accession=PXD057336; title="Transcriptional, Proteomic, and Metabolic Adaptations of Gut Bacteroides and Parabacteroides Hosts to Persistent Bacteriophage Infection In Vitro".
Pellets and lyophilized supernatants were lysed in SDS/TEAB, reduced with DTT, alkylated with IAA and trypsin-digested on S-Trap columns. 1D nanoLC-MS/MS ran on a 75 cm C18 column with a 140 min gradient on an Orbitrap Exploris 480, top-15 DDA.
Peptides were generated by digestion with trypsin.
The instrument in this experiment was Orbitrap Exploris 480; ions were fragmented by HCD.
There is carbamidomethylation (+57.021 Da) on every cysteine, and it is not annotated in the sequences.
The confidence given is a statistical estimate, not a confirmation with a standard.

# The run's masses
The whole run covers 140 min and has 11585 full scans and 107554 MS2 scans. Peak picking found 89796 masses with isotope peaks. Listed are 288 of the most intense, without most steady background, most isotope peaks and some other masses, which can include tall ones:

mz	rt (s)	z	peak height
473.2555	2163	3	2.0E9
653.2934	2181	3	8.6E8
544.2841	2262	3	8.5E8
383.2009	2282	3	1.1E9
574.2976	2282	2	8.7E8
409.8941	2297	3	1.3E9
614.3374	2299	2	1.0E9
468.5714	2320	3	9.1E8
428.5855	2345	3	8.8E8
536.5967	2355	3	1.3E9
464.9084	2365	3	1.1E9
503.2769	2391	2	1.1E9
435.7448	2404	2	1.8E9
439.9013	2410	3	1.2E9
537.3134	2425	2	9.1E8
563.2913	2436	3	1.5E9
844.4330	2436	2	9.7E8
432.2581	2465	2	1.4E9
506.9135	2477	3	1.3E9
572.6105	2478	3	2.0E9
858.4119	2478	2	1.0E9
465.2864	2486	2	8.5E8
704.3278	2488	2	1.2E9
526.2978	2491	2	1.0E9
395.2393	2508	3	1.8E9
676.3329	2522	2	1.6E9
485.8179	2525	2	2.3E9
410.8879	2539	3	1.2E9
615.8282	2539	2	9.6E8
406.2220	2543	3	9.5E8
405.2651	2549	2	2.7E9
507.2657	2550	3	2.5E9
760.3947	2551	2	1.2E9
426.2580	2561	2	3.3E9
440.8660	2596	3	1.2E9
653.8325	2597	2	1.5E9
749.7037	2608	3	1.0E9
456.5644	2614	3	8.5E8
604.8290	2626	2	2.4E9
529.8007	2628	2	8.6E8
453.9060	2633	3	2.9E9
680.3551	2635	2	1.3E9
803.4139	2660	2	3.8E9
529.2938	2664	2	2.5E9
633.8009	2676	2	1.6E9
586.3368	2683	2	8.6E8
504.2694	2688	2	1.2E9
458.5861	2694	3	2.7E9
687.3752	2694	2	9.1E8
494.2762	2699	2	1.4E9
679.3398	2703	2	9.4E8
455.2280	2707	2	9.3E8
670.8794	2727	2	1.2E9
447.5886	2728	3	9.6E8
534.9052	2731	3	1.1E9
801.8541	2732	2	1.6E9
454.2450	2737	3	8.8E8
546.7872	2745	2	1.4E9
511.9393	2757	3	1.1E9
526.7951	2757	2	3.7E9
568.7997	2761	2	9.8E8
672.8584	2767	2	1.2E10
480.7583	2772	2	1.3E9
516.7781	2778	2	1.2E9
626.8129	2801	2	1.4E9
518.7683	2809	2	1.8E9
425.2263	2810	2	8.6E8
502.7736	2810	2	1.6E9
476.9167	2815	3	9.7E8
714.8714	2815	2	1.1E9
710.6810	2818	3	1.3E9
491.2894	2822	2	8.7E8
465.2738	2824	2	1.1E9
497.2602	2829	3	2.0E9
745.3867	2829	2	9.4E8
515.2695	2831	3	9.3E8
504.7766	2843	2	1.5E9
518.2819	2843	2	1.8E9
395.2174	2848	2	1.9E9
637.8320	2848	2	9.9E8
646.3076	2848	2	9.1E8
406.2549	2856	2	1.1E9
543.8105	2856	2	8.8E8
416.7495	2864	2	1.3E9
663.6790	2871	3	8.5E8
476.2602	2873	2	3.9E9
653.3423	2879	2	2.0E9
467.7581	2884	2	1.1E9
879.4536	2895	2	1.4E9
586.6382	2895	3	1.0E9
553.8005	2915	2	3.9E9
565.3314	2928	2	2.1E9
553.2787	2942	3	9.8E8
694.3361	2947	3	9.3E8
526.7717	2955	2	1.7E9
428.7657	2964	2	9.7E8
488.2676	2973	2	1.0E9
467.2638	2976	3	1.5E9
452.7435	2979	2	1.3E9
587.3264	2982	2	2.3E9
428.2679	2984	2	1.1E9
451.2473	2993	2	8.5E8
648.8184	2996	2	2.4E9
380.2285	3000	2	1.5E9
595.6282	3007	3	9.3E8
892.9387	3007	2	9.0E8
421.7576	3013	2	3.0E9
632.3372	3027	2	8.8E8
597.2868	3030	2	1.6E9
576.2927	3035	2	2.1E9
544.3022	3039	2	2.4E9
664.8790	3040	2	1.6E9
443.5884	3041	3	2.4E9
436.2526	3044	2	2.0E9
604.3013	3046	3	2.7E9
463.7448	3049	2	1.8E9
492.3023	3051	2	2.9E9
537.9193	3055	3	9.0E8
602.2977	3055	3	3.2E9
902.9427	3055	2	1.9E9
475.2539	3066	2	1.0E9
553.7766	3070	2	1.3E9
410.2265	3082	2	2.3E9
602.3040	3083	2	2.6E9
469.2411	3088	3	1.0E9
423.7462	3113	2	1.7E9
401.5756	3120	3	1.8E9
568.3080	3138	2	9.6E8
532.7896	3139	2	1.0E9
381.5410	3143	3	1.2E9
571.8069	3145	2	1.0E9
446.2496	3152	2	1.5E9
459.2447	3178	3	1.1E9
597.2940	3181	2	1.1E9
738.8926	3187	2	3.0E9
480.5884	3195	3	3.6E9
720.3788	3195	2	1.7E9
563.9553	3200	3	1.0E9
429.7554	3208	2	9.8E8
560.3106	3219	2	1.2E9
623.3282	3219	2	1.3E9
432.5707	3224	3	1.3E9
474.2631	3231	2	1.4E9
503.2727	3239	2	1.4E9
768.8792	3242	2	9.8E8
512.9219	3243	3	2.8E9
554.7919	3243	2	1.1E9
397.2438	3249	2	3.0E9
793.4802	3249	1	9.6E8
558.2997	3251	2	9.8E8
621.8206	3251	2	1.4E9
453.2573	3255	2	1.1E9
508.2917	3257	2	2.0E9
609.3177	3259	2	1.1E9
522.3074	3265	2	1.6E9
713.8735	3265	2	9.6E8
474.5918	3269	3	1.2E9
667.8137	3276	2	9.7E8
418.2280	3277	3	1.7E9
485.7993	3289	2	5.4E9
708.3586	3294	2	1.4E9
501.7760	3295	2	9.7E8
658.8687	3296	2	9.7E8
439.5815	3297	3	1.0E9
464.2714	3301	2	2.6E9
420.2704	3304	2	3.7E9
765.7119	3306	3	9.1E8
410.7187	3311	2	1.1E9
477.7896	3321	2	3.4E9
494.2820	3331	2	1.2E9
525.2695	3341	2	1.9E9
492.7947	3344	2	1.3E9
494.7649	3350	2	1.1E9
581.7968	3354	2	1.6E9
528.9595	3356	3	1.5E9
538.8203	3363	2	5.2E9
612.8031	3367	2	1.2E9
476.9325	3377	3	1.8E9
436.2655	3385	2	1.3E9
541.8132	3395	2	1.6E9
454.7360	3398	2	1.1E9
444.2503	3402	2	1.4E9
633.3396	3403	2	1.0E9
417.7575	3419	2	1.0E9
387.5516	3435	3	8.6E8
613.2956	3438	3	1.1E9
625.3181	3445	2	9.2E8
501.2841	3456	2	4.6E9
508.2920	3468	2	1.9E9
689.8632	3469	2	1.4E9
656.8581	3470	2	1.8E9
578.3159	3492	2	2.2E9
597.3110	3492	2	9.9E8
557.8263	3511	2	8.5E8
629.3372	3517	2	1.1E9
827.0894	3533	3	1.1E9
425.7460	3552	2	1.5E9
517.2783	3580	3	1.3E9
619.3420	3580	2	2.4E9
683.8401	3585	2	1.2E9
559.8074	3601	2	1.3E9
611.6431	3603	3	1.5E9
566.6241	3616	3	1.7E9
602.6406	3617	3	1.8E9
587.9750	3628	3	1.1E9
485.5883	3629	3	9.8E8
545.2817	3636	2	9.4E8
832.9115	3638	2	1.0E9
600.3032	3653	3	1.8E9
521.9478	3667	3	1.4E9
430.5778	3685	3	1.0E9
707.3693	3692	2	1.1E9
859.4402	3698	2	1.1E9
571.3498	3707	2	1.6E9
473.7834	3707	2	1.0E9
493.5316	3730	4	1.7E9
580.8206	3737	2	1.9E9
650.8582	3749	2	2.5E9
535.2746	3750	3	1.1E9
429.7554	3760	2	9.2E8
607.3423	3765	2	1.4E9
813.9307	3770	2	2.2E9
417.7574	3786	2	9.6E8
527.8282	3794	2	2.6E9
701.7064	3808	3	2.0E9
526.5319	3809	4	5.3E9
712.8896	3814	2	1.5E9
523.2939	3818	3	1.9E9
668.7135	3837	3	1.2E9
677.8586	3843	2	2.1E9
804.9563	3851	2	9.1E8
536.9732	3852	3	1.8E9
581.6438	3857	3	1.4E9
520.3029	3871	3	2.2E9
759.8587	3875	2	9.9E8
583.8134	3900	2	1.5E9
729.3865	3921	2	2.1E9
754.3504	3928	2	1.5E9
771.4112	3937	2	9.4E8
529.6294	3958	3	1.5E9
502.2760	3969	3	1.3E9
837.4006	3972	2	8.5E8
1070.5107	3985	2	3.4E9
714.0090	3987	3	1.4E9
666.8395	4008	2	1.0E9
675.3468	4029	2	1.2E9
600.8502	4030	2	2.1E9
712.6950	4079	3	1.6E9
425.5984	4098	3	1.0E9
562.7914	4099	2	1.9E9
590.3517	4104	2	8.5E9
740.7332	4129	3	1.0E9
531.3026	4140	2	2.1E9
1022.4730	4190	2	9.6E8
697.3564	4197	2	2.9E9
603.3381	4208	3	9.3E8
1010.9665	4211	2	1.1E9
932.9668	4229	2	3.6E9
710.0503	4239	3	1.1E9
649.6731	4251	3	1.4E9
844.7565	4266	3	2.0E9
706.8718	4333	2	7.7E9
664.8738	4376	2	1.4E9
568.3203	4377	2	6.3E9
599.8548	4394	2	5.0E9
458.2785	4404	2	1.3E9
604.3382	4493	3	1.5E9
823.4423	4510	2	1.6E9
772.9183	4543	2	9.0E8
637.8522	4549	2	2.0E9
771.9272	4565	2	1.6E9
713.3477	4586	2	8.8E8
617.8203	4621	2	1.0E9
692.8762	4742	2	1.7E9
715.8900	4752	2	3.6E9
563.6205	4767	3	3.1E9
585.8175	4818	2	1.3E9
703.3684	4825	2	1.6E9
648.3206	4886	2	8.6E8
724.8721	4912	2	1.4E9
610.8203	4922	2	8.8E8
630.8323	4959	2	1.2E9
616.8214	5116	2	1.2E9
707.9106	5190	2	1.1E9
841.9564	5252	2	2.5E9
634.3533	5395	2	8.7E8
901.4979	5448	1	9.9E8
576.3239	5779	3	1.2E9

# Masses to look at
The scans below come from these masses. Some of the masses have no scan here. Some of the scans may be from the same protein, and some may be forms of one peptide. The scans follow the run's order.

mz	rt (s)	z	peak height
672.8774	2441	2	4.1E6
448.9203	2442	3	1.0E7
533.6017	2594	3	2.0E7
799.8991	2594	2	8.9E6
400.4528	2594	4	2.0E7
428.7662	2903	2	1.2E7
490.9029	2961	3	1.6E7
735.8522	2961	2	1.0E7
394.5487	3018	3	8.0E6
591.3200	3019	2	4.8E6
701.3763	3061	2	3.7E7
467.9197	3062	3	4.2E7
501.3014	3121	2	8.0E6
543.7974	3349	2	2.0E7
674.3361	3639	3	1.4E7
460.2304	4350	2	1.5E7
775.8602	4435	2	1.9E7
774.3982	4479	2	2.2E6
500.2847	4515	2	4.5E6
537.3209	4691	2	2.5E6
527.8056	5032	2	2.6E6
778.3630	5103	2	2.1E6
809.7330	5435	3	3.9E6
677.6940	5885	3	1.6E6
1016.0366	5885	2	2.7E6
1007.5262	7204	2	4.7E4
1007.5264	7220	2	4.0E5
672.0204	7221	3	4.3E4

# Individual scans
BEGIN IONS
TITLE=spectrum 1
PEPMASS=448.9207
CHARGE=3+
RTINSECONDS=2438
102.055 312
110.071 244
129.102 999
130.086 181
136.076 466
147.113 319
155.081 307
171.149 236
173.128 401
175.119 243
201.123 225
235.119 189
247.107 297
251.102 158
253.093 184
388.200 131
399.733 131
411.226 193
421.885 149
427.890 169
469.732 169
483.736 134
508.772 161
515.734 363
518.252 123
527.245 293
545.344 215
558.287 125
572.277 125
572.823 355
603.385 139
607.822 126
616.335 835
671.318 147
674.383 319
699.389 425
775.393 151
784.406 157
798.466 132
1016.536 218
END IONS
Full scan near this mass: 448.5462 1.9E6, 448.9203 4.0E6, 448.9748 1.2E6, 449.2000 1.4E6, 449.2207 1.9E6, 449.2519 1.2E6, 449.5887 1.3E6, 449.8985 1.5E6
ID: LSKDNIEEKLR (very strong, 99%)
Peak annotations:
  175.12 y1+ +R
  545.34 y4+ +EKL
  674.38 y5+ +E
  1016.54 y8+ +DNI
  508.77 y8++
  572.82 y9++ +K
  616.34 y10++ +S
  411.23 y10+++
  201.12 b2+ +LS
  558.29 b5+ +KDN
  607.82 y10-NH3++
  173.13 a2+
  102.06 E immonium

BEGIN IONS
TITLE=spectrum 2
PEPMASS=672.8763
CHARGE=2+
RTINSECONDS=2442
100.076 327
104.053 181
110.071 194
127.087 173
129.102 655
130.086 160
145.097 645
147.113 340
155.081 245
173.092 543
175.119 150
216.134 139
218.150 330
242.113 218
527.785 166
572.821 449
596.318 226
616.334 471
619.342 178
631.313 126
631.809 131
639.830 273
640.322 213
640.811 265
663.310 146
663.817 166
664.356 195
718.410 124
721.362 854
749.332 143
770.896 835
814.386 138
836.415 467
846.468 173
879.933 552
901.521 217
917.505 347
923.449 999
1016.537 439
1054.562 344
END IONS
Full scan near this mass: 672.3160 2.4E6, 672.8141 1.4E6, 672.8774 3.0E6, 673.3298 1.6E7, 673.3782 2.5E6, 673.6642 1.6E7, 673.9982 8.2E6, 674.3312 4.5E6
The same neutral mass as scan 1, at another charge and at about the same time. Recurring here: that scan's y1+, y8+, y9++ and y10++.
ID: LSKDNIEEKLR (strong, 90%)
Peak annotations:
  175.12 y1+ +R
  901.52 y7+
  1016.54 y8+ +D
  572.82 y9++ +K
  616.33 y10++ +S
  664.36 precursor-NH3++
Further peaks fit a co-eluting peptide: ATSSMVYSHHAQVSNSIAK (3+, m/z 673.33): y1+ 147.11, b2+ 173.09, y2+ 218.15, y6+ 619.34, y7+ 718.41, y8+ 846.47, y9+ 917.51, y10+ 1054.56

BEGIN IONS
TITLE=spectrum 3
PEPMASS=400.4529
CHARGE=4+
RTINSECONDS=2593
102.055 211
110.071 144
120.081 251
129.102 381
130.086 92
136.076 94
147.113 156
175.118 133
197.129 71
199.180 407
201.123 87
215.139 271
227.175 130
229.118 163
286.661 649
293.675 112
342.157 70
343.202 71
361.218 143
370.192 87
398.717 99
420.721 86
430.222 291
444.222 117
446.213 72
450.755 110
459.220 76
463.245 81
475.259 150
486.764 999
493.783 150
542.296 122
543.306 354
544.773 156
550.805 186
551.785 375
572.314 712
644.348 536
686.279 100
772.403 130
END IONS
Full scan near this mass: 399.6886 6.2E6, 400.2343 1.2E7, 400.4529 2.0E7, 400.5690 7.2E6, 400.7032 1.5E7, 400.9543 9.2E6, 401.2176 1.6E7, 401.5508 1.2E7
ID: GFHSQEVELPGDRK (strong, 90%)
Peak annotations:
  147.11 y1+ +K
  475.26 y4+ +GDR
  572.31 y5+ +P
  286.66 y5++
  343.20 y6++ +L
  342.16 b3+ +GFH
  686.28 b6+ +SQE
  129.10 y1-H2O+
  130.09 y1-NH3+
  398.72 y7-H2O++
  102.06 E immonium
  110.07 H immonium
  120.08 F immonium

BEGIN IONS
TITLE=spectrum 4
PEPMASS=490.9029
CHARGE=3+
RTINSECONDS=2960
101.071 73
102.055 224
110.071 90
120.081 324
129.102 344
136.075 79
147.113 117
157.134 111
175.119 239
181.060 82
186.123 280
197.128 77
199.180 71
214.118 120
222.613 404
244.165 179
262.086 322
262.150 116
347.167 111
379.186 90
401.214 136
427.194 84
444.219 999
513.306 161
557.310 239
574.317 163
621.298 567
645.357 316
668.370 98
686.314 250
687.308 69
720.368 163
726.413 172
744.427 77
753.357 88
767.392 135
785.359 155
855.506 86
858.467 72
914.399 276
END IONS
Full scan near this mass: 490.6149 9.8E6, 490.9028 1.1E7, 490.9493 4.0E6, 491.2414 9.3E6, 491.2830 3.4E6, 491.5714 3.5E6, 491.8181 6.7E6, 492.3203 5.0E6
Against scan 3, the neutral mass is about 128.10 Da lighter. Moved by the same mass, divided by the ion's charge: that scan's y4+ to 347.17 (y3+ here), y5+ to 444.22 (y4+ here), y5++ to 222.61 (y4++ here).
ID: GFHSQEVELPGDR (strong, 90%)
Peak annotations:
  175.12 y1+ +R
  347.17 y3+ +GD
  444.22 y4+ +P
  222.61 y4++
  557.31 y5+ +L
  785.36 b7+
  914.40 b8+ +E
  427.19 y4-NH3+
  101.07 Q immonium
  102.06 E immonium
  110.07 H immonium
  120.08 F immonium
Further peaks fit a co-eluting peptide: GKDLVVNVAQTTPK (3+, m/z 490.61): y1+ 147.11, b2+ 186.12, y2+ 244.17, b5+ 513.31, y5+ 574.32, y6+ 645.36, b7+ 726.41, y7+ 744.43, y8+ 858.47

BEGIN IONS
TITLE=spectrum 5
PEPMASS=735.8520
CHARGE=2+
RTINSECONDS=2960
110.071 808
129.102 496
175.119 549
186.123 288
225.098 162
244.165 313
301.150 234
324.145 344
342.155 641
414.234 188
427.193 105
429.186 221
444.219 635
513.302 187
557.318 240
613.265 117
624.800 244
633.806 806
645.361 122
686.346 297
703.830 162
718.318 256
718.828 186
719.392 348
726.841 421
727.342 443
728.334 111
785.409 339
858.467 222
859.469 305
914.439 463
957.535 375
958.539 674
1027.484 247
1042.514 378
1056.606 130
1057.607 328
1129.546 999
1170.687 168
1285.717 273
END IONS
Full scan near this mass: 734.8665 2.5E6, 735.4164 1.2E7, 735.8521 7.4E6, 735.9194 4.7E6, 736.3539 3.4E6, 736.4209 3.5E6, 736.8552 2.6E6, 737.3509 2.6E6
ID: GFHSQEVELPGDR (very strong, 99%)
Peak annotations:
  175.12 y1+ +R
  444.22 y4+ +PGD
  686.35 y6+ +EL
  785.41 y7+ +V
  1042.51 y9+ +QE
  1129.55 y10+ +S
  633.81 y11++ +H
  342.16 b3+ +GFH
  429.19 b4+ +S
  1027.48 b9+
  427.19 y4-NH3+
  624.80 y11-H2O++
  324.15 b3-H2O+
  726.84 precursor-H2O++
  727.34 precursor-NH3++
  225.10 internal-HS
  110.07 H immonium
Further peaks fit a co-eluting peptide: GKDLVVNVAQTTPK (2+, m/z 735.42): b2+ 186.12, y2+ 244.17, b3+ 301.15, b4+ 414.23, b5+ 513.30, y8+ 858.47, y9+ 957.54, y10+ 1056.61

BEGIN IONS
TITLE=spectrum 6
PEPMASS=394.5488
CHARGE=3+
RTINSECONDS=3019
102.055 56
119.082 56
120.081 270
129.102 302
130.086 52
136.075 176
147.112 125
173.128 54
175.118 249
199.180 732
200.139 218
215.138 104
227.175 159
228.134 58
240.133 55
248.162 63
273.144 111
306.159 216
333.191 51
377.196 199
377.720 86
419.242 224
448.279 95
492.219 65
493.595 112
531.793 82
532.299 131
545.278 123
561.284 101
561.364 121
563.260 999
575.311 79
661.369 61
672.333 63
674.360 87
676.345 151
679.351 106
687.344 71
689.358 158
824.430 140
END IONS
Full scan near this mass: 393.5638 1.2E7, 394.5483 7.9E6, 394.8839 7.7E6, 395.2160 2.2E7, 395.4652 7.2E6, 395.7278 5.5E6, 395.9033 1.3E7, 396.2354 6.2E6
ID: TQKYELLMR (very strong, 99%)
Peak annotations:
  175.12 y1+ +R
  306.16 y2+ +M
  419.24 y3+ +L
  661.37 y5+ +EL
  824.43 y6+ +Y
  531.79 y8-H2O++
  102.06 E immonium
  136.08 Y immonium

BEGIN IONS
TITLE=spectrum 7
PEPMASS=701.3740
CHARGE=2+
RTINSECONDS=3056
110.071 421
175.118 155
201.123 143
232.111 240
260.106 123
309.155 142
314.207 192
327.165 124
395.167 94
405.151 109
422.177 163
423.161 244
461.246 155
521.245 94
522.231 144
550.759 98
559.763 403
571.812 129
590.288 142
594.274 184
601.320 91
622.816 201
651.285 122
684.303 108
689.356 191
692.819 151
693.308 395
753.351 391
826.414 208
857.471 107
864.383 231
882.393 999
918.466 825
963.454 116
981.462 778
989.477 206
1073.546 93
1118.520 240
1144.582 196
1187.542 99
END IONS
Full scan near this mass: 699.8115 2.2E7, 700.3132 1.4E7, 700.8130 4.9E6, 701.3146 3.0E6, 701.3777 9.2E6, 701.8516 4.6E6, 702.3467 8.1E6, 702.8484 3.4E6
ID: SILVYHGAADTVR (very strong, 99%)
Peak annotations:
  175.12 y1+ +R
  689.36 y7+
  826.41 y8+ +H
  989.48 y9+ +Y
  601.32 y11++ +LV
  201.12 b2+ +SI
  314.21 b3+ +L
  110.07 H immonium

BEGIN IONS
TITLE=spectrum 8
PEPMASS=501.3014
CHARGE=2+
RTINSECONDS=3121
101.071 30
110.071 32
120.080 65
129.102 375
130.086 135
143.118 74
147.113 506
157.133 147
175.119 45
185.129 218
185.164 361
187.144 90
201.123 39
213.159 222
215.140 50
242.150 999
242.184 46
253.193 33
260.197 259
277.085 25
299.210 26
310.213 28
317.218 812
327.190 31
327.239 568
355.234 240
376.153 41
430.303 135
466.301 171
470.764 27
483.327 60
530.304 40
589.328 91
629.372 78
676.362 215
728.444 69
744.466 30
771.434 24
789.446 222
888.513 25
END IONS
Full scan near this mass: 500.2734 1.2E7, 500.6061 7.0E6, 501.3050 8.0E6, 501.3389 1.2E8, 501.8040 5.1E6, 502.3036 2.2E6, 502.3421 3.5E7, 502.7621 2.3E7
ID: LVISGTGNLK (strong, 95%)
Peak annotations:
  147.11 y1+ +K
  260.20 y2+ +L
  589.33 y6+
  676.36 y7+ +S
  789.45 y8+ +I
  888.51 y9+ +V
  213.16 b2+ +LV
  129.10 y1-H2O+
  130.09 y1-NH3+
  242.18 y2-H2O+
  771.43 y8-H2O+
  185.16 a2+

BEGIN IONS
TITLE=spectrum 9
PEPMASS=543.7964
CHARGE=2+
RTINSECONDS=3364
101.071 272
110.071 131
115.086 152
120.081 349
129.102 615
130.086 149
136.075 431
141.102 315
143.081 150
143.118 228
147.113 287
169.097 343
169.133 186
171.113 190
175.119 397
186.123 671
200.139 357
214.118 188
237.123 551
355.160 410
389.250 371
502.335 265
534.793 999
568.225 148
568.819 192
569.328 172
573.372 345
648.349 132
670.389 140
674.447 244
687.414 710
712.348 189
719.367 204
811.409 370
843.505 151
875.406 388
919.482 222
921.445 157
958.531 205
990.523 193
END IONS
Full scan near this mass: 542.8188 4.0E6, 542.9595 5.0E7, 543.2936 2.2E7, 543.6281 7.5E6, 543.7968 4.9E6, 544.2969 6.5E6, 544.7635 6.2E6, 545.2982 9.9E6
ID: QQEQLAKNK (weak, 55%)
Peak annotations:
  147.11 y1+ +K
  389.25 y3+ +KN
  573.37 y5+ +LA
  958.53 y8+ +QEQ
  129.10 y1-H2O+
  130.09 y1-NH3+
  101.07 a1+
  534.79 precursor-H2O++

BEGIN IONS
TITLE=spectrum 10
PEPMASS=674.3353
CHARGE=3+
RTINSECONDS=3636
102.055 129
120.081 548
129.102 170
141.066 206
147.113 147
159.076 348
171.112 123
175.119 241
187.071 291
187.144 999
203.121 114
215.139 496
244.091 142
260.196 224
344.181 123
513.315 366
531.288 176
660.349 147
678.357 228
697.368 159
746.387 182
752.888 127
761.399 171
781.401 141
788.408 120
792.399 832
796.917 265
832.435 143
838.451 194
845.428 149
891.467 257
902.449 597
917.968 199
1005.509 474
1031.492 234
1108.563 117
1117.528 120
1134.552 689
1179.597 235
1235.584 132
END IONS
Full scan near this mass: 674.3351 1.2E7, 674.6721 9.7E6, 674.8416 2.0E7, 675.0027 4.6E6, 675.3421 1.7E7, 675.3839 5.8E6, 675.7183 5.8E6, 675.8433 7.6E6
ID: GEGNAAQTIANFTNKEDLK (very strong, 99%)
Peak annotations:
  147.11 y1+ +K
  260.20 y2+ +L
  1108.56 y9+
  1179.60 y10+ +A
  697.37 y12++ +TI
  761.40 y13++ +Q
  796.92 y14++ +A
  832.44 y15++ +A
  917.97 y17++ +GN
  187.07 b2+ +GE
  244.09 b3+ +G
  129.10 y1-H2O+
  752.89 y13-NH3++
  788.41 y14-NH3++
  159.08 a2+
  102.06 E immonium
  120.08 F immonium
Further peaks fit a co-eluting peptide: IGFEGGQM[+15.9949]PIQR (2+, m/z 674.84): b2+ 171.11, y1+ 175.12, y4+ 513.32, y5+ 660.35, y7+ 845.43, y8+ 902.45, y9+ 1031.49, y11+ 1235.58

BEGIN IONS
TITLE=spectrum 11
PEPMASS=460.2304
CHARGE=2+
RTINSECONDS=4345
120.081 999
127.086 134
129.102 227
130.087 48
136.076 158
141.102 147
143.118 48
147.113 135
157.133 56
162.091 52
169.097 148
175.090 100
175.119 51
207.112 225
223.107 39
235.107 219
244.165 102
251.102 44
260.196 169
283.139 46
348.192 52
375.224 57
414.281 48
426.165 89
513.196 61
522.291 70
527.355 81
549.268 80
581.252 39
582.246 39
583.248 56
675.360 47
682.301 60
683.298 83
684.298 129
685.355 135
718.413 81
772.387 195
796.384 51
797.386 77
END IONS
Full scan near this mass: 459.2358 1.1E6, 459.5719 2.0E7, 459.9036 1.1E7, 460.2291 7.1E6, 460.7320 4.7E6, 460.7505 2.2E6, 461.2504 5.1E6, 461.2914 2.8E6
ID: FSYFDIK (very strong, 99%)
Peak annotations:
  147.11 y1+ +K
  260.20 y2+ +I
  375.22 y3+ +D
  522.29 y4+ +F
  685.36 y5+ +Y
  772.39 y6+ +S
  235.11 b2+ +FS
  129.10 y1-H2O+
  130.09 y1-NH3+
  207.11 a2+
  223.11 internal-SY-CO
  251.10 internal-SY
  426.17 internal-YFD
  513.20 internal-SYFD
  120.08 F immonium
  136.08 Y immonium

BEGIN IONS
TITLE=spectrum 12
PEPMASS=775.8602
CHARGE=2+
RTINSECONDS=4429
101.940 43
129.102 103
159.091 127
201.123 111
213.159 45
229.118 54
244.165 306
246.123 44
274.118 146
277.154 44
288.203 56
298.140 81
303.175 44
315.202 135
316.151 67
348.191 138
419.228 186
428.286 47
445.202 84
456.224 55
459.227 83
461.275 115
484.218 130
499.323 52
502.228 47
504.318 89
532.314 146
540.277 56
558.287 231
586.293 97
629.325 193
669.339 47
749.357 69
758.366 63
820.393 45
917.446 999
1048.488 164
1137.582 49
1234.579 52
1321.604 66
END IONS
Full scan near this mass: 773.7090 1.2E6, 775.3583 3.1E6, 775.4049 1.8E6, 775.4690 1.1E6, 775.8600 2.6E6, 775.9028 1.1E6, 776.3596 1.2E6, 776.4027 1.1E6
ID: EVSWMPAYGPEQR at M+1 (strong, 90%)
Peak annotations:
  303.18 y2+ +QR
  586.29 y5+ +GPE
  749.36 y6+ +Y
  820.39 y7+ +A
  917.45 y8+ +P
  459.23 y8++
  1048.49 y9+ +M
  1321.60 y11+ +SW
  229.12 b2+ +EV
  316.15 b3+ +S
  502.23 b4+ +W
  298.14 b3-H2O+
  484.22 b4-H2O+
  201.12 a2+
  246.12 internal-SW-CO
  274.12 internal-SW
  159.09 W immonium

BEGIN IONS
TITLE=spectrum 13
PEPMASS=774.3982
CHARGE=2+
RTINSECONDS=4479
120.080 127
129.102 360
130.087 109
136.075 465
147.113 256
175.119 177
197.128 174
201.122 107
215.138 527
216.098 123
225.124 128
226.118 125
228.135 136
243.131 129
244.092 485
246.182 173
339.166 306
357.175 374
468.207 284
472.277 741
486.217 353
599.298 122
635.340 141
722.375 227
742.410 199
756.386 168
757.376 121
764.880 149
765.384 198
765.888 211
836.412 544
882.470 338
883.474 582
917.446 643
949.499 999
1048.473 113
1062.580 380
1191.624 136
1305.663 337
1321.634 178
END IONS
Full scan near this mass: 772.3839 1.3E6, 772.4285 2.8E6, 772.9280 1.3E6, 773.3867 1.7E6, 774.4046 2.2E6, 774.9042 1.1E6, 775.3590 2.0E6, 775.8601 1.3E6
ID: EINEILNSYPEVK (very strong, 99%)
Peak annotations:
  147.11 y1+ +K
  246.18 y2+ +V
  472.28 y4+ +PE
  635.34 y5+ +Y
  722.38 y6+ +S
  836.41 y7+ +N
  949.50 y8+ +L
  1062.58 y9+ +I
  1191.62 y10+ +E
  1305.66 y11+ +N
  243.13 b2+ +EI
  357.18 b3+ +N
  486.22 b4+ +E
  599.30 b5+ +I
  129.10 y1-H2O+
  130.09 y1-NH3+
  225.12 b2-H2O+
  339.17 b3-H2O+
  468.21 b4-H2O+
  215.14 a2+
  765.38 precursor-H2O++
  765.89 precursor-NH3++
  216.10 internal-NE-CO
  228.14 internal-IN
  244.09 internal-NE
  136.08 Y immonium

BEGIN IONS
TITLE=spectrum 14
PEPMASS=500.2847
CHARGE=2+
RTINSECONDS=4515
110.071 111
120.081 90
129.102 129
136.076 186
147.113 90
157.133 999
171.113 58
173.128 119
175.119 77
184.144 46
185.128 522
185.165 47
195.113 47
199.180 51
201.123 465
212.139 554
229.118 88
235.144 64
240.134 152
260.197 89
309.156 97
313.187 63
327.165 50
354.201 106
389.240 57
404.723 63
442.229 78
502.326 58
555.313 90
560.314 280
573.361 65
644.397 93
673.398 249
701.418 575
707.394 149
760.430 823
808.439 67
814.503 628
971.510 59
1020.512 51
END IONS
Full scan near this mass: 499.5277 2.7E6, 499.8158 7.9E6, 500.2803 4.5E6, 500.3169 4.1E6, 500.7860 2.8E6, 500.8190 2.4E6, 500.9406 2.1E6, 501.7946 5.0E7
ID: not identified
A peptide near this m/z would explain some peaks: AILGAALELK (2+, m/z 499.81): y1+ 147.11, b2+ 185.13, y2+ 260.20, y3+ 389.24, y4+ 502.33, y5+ 573.36, y6+ 644.40, y7+ 701.42, y8+ 814.50

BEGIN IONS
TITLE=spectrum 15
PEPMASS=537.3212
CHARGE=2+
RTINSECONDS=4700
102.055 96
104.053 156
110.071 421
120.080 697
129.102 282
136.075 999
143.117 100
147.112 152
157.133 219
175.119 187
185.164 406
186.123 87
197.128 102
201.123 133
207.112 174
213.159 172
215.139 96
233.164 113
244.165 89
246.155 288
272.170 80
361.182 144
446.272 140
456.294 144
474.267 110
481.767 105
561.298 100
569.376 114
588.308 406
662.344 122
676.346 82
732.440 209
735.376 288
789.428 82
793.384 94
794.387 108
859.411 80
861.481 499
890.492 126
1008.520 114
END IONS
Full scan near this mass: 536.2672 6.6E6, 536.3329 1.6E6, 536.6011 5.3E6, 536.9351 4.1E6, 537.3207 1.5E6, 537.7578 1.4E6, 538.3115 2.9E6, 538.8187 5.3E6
ID: VIEYLAIPR (very strong, 99%)
Peak annotations:
  175.12 y1+ +R
  272.17 y2+ +P
  456.29 y4+ +AI
  569.38 y5+ +L
  732.44 y6+ +Y
  861.48 y7+ +E
  213.16 b2+ +VI
  185.16 a2+
  102.06 E immonium
  136.08 Y immonium
Further peaks fit a co-eluting peptide: YADLHTIMTDAISR (3+, m/z 536.27): y4+ 446.27, y5+ 561.30, y6+ 662.34, y7+ 793.38

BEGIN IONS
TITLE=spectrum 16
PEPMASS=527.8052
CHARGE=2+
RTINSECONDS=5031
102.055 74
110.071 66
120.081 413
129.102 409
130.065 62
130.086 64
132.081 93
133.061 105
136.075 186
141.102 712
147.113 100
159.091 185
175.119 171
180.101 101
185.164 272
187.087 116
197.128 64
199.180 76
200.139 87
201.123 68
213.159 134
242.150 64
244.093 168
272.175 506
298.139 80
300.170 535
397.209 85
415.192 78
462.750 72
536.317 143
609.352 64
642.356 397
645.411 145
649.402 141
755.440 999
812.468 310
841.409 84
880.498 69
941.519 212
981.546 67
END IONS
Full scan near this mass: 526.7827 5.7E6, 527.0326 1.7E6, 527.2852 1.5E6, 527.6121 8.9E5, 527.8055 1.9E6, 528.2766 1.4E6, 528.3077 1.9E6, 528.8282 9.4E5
ID: IWLDPAALR (very strong, 99%)
Peak annotations:
  175.12 y1+ +R
  642.36 y6+
  755.44 y7+ +L
  941.52 y8+ +W
  300.17 b2+ +IW
  880.50 b8+
  462.75 y8-NH3++
  272.18 a2+
  397.21 internal-LDPA
  159.09 W immonium

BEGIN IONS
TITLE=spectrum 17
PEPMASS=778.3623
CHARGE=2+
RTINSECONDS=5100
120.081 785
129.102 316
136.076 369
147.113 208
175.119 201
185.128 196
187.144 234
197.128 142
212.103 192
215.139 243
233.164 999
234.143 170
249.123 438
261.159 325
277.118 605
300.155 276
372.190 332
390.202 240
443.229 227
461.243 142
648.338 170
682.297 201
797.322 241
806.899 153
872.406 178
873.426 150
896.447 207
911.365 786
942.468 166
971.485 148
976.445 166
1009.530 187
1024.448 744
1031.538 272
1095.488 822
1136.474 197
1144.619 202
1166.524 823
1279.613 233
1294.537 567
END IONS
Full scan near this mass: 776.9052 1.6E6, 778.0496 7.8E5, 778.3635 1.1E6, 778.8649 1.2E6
ID: EFLAALNDCEFAR (very strong, 99%)
Peak annotations:
  175.12 y1+ +R
  682.30 y5+
  797.32 y6+ +D
  911.37 y7+ +N
  1024.45 y8+ +L
  1095.49 y9+ +A
  1166.52 y10+ +A
  1279.61 y11+ +L
  277.12 b2+ +EF
  390.20 b3+ +L
  461.24 b4+ +A
  372.19 b3-H2O+
  443.23 b4-H2O+
  249.12 a2+
  185.13 internal-LA
  233.16 internal-FL-CO
  261.16 internal-FL
  120.08 F immonium

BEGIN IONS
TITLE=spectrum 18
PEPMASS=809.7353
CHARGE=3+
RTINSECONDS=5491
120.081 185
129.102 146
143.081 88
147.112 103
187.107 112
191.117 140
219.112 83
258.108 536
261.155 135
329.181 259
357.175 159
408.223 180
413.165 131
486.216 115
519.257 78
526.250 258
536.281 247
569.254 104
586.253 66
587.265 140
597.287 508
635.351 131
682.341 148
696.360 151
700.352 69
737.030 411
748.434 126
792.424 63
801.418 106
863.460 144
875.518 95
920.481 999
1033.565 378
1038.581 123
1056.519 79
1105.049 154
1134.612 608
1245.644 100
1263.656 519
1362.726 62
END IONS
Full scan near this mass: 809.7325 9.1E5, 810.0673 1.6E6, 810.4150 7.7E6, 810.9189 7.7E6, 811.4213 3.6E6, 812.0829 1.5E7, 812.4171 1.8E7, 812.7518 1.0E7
ID: FAPGDDNQAMDKVYSASLAVISK (weak, 60%)
Peak annotations:
  147.11 y1+ +K
  875.52 y9+
  1038.58 y10+ +Y
  1056.52 y20++
  1105.05 y21++ +P
  737.03 y21+++
  219.11 b2+ +FA
  129.10 y1-H2O+
  191.12 a2+
  120.08 F immonium
Further peaks fit a co-eluting peptide: AADVETLGDLVQFNK (2+, m/z 810.42): b2+ 143.08, b3+ 258.11, y2+ 261.16, b4+ 357.18, y3+ 408.22, b5+ 486.22, y4+ 536.28, b6+ 587.27, y5+ 635.35, b7+ 700.35, y6+ 748.43, y7+ 863.46, y8+ 920.48, y9+ 1033.57, y10+ 1134.61, y11+ 1263.66, y12+ 1362.73

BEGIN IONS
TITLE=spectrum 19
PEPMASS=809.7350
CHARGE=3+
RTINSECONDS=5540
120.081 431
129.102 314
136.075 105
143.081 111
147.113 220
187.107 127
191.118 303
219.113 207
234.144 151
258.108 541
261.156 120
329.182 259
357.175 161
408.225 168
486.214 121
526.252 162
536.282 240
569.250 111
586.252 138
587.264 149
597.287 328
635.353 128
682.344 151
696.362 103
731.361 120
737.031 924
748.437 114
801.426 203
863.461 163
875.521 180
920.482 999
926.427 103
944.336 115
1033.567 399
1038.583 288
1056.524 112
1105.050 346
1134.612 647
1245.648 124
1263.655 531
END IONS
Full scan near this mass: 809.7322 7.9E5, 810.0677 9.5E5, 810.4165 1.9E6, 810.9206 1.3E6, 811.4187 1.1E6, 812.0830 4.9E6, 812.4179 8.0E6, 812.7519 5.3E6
ID: FAPGDDNQAMDKVYSASLAVISK (strong, 90%)
Peak annotations:
  147.11 y1+ +K
  234.14 y2+ +S
  875.52 y9+
  1038.58 y10+ +Y
  1056.52 y20++
  1105.05 y21++ +P
  737.03 y21+++
  219.11 b2+ +FA
  129.10 y1-H2O+
  191.12 a2+
  120.08 F immonium
  136.08 Y immonium
Further peaks fit a co-eluting peptide: AADVETLGDLVQFNK (2+, m/z 810.42): b2+ 143.08, b3+ 258.11, y2+ 261.16, b4+ 357.18, y3+ 408.23, y4+ 536.28, b6+ 587.26, y5+ 635.35, y6+ 748.44, y7+ 863.46, y8+ 920.48, y9+ 1033.57, y10+ 1134.61, y11+ 1263.66

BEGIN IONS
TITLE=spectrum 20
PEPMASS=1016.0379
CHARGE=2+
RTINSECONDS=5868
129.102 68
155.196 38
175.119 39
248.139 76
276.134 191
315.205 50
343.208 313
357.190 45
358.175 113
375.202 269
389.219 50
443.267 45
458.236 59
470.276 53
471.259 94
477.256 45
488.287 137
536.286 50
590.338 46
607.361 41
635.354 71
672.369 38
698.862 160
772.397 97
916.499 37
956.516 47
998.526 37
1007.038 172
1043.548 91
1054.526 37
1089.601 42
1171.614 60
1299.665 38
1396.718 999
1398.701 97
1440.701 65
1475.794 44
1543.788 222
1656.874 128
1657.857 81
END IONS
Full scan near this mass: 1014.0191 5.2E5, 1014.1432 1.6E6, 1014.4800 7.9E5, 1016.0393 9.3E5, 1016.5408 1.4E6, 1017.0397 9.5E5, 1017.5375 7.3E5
ID: QFVLFPQQSGNLTIDPAR (very strong, 99%)
Peak annotations:
  175.12 y1+ +R
  343.21 y3+ +PA
  458.24 y4+ +D
  672.37 y6+ +TI
  956.52 y9+ +GNL
  1043.55 y10+ +S
  1171.61 y11+ +Q
  1299.67 y12+ +Q
  1396.72 y13+ +P
  698.86 y13++
  1543.79 y14+ +F
  772.40 y14++
  1656.87 y15+ +L
  276.13 b2+ +QF
  375.20 b3+ +V
  488.29 b4+ +L
  635.35 b5+ +F
  357.19 b3-H2O+
  358.18 b3-NH3+
  470.28 b4-H2O+
  471.26 b4-NH3+
  248.14 a2+
  607.36 a5+
  1007.04 precursor-H2O++

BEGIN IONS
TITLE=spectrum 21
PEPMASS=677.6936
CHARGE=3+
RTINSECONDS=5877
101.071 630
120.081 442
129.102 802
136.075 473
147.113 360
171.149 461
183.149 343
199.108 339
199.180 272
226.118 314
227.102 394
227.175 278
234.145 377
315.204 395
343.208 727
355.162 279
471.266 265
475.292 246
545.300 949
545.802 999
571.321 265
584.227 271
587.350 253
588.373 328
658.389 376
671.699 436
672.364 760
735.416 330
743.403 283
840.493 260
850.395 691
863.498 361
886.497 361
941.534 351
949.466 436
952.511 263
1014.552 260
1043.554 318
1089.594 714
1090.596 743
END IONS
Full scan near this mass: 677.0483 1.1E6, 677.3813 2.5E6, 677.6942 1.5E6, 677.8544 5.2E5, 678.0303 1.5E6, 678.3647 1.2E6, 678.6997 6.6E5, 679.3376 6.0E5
Same neutral mass as scan 20, at another charge and at about the same time. The peaks in common include scan 20's y3+, y6+ and y10+.
ID: QFVLFPQQSGNLTIDPAR (weak, 60%)
Peak annotations:
  343.21 y3+ +PAR
  571.32 y5+ +ID
  672.36 y6+ +T
  1043.55 y10+
  471.27 b4-NH3+
  101.07 a1+
  671.70 precursor-H2O+++
  120.08 F immonium

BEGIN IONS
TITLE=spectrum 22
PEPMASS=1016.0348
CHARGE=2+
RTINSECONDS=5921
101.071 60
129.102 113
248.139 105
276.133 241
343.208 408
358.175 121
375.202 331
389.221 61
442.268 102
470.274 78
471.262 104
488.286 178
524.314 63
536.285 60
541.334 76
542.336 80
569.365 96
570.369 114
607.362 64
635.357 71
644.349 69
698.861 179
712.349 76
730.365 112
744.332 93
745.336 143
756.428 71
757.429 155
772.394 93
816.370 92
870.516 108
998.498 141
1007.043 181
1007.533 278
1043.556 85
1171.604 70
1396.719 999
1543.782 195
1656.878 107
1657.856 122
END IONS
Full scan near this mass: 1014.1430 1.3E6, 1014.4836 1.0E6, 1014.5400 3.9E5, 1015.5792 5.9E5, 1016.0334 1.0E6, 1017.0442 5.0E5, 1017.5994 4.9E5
Same precursor as scan 20. Recurring here: that scan's b5+, y3+, y11+, y13+, y13++, y14+, y14++ and y15+.
ID: QFVLFPQQSGNLTIDPAR (strong, 90%)
Peak annotations:
  343.21 y3+ +PAR
  1171.60 y11+
  1396.72 y13+ +PQ
  698.86 y13++
  1543.78 y14+ +F
  772.39 y14++
  1656.88 y15+ +L
  276.13 b2+ +QF
  375.20 b3+ +V
  488.29 b4+ +L
  635.36 b5+ +F
  358.18 b3-NH3+
  470.27 b4-H2O+
  471.26 b4-NH3+
  101.07 a1+
  248.14 a2+
  607.36 a5+
  442.27 internal-NLTI

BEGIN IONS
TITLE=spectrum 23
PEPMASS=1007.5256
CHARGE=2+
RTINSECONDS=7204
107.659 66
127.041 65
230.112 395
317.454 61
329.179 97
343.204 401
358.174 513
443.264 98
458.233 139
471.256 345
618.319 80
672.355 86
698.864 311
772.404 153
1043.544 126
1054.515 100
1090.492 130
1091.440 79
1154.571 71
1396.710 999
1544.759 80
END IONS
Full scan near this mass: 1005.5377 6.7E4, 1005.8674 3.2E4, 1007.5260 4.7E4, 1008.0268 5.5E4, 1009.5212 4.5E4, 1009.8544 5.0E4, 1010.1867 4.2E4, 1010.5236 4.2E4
Against scan 22, the neutral mass is about 17.02 Da lighter. Recurring here: scan 22's y3+, y13+, y13++ and y14++. Shifted by that mass: scan 22's b3+ to 358.17, b4+ to 471.26.
ID: [-17.0265]-QFVLFPQQSGNLTIDPAR (strong, 90%)
Peak annotations:
  343.20 y3+ +PAR
  458.23 y4+ +D
  672.36 y6+ +TI
  1043.54 y10+
  1396.71 y13+ +PQQ
  698.86 y13++
  772.40 y14++ +F
  358.17 b3+ +[-17.0265]-QFV
  471.26 b4+ +L
  618.32 b5+ +F
  1154.57 y11-NH3+
  443.26 a4+
  329.18 internal-NLT

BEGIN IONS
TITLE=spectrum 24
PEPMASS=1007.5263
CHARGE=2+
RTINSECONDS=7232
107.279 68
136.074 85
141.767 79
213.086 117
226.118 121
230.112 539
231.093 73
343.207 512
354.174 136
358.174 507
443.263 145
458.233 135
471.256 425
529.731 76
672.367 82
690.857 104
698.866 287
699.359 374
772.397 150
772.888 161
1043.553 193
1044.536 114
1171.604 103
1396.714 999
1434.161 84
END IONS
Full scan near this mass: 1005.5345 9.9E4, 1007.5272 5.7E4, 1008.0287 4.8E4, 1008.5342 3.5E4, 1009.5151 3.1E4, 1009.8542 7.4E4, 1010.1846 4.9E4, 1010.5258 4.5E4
The same precursor as scan 23 and at about the same time. Shared peaks include scan 23's b4+, y3+, y4+, y6+, y10+, y13+, y13++ and y14++.
ID: [-17.0265]-QFVLFPQQSGNLTIDPAR (strong, 90%)
Peak annotations:
  343.21 y3+ +PAR
  458.23 y4+ +D
  672.37 y6+ +TI
  1043.55 y10+
  1171.60 y11+ +Q
  1396.71 y13+ +PQ
  698.87 y13++
  772.40 y14++ +F
  358.17 b3+ +[-17.0265]-QFV
  471.26 b4+ +L
  443.26 a4+
  213.09 internal-DP
  226.12 internal-PQ
  354.17 internal-PQQ

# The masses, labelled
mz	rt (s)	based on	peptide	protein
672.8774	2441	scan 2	LSKDNIEEKLR	Protein BatD (A0A3E4L110)
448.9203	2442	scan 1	LSKDNIEEKLR	Protein BatD (A0A3E4L110)
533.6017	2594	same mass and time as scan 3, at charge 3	GFHSQEVELPGDRK	Protein BatD (A0A3E4L110)
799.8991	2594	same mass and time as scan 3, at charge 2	GFHSQEVELPGDRK	Protein BatD (A0A3E4L110)
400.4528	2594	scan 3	GFHSQEVELPGDRK	Protein BatD (A0A3E4L110)
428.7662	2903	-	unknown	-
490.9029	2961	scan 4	GFHSQEVELPGDR	Protein BatD (A0A3E4L110)
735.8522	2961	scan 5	GFHSQEVELPGDR	Protein BatD (A0A3E4L110)
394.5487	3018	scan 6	TQKYELLMR	Uncharacterized protein (A0AAQ0LP21)
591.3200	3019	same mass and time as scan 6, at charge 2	TQKYELLMR	Uncharacterized protein (A0AAQ0LP21)
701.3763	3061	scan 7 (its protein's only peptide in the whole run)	SILVYHGAADTVR	DUF3990 domain-containing protein (A0A414KX36) (rests on one peptide)
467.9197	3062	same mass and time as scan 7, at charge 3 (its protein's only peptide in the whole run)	SILVYHGAADTVR	DUF3990 domain-containing protein (A0A414KX36) (rests on one peptide)
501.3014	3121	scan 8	LVISGTGNLK	Protein BatD (A0A3E4L110)
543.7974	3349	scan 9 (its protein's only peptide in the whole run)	QQEQLAKNK (uncertain)	DUF3575 domain-containing protein (A0A6A2RNR2), if the peptide is right (rests on one peptide)
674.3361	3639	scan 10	GEGNAAQTIANFTNKEDLK	Protein BatD (A0A3E4L110)
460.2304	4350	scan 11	FSYFDIK	Protein BatD (A0A3E4L110)
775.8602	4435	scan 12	EVSWMPAYGPEQR at M+1	2-oxoglutarate ferredoxin oxidoreductase subunit gamma (A0A3E4ILH9)
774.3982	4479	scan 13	EINEILNSYPEVK	Efflux pump membrane transporter BepE (A0A6N2W7L9)
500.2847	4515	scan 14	unknown	-
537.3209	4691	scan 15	VIEYLAIPR	Protein BatD (A0A3E4L110)
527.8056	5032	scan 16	IWLDPAALR	Efflux pump membrane transporter BepE (A0A6N2W7L9)
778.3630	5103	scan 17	EFLAALNDCEFAR	Protein BatD (A0A3E4L110)
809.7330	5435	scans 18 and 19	FAPGDDNQAMDKVYSASLAVISK	Protein BatD (A0A3E4L110)
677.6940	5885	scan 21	QFVLFPQQSGNLTIDPAR (uncertain)	Protein BatD (A0A3E4L110), if the peptide is right
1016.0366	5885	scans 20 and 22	QFVLFPQQSGNLTIDPAR	Protein BatD (A0A3E4L110)
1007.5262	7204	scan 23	[-17.0265]-QFVLFPQQSGNLTIDPAR	Protein BatD (A0A3E4L110)
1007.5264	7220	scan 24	[-17.0265]-QFVLFPQQSGNLTIDPAR	Protein BatD (A0A3E4L110)
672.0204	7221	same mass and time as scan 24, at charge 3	[-17.0265]-QFVLFPQQSGNLTIDPAR	Protein BatD (A0A3E4L110)

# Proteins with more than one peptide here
- Scans 1, 2, 3, 4, 5, 8, 10, 11, 15, 17, 19, 20, 22, 23 and 24: 10 peptides of Protein BatD (DWX27_05495, A0A3E4L110, Bacteroides intestinalis). These scans cover residues 204-217, 235-252, 332-341, 377-385, 397-403, 422-440, 551-561 and 572-607 of its 614 residues. Scans 18 and 21 may belong here too.
- Scans 13 and 16: 2 peptides of Efflux pump membrane transporter BepE (bepE_4, A0A6N2W7L9, Bacteroides intestinalis). These scans cover residues 188-196 and 606-618 of its 1060 residues.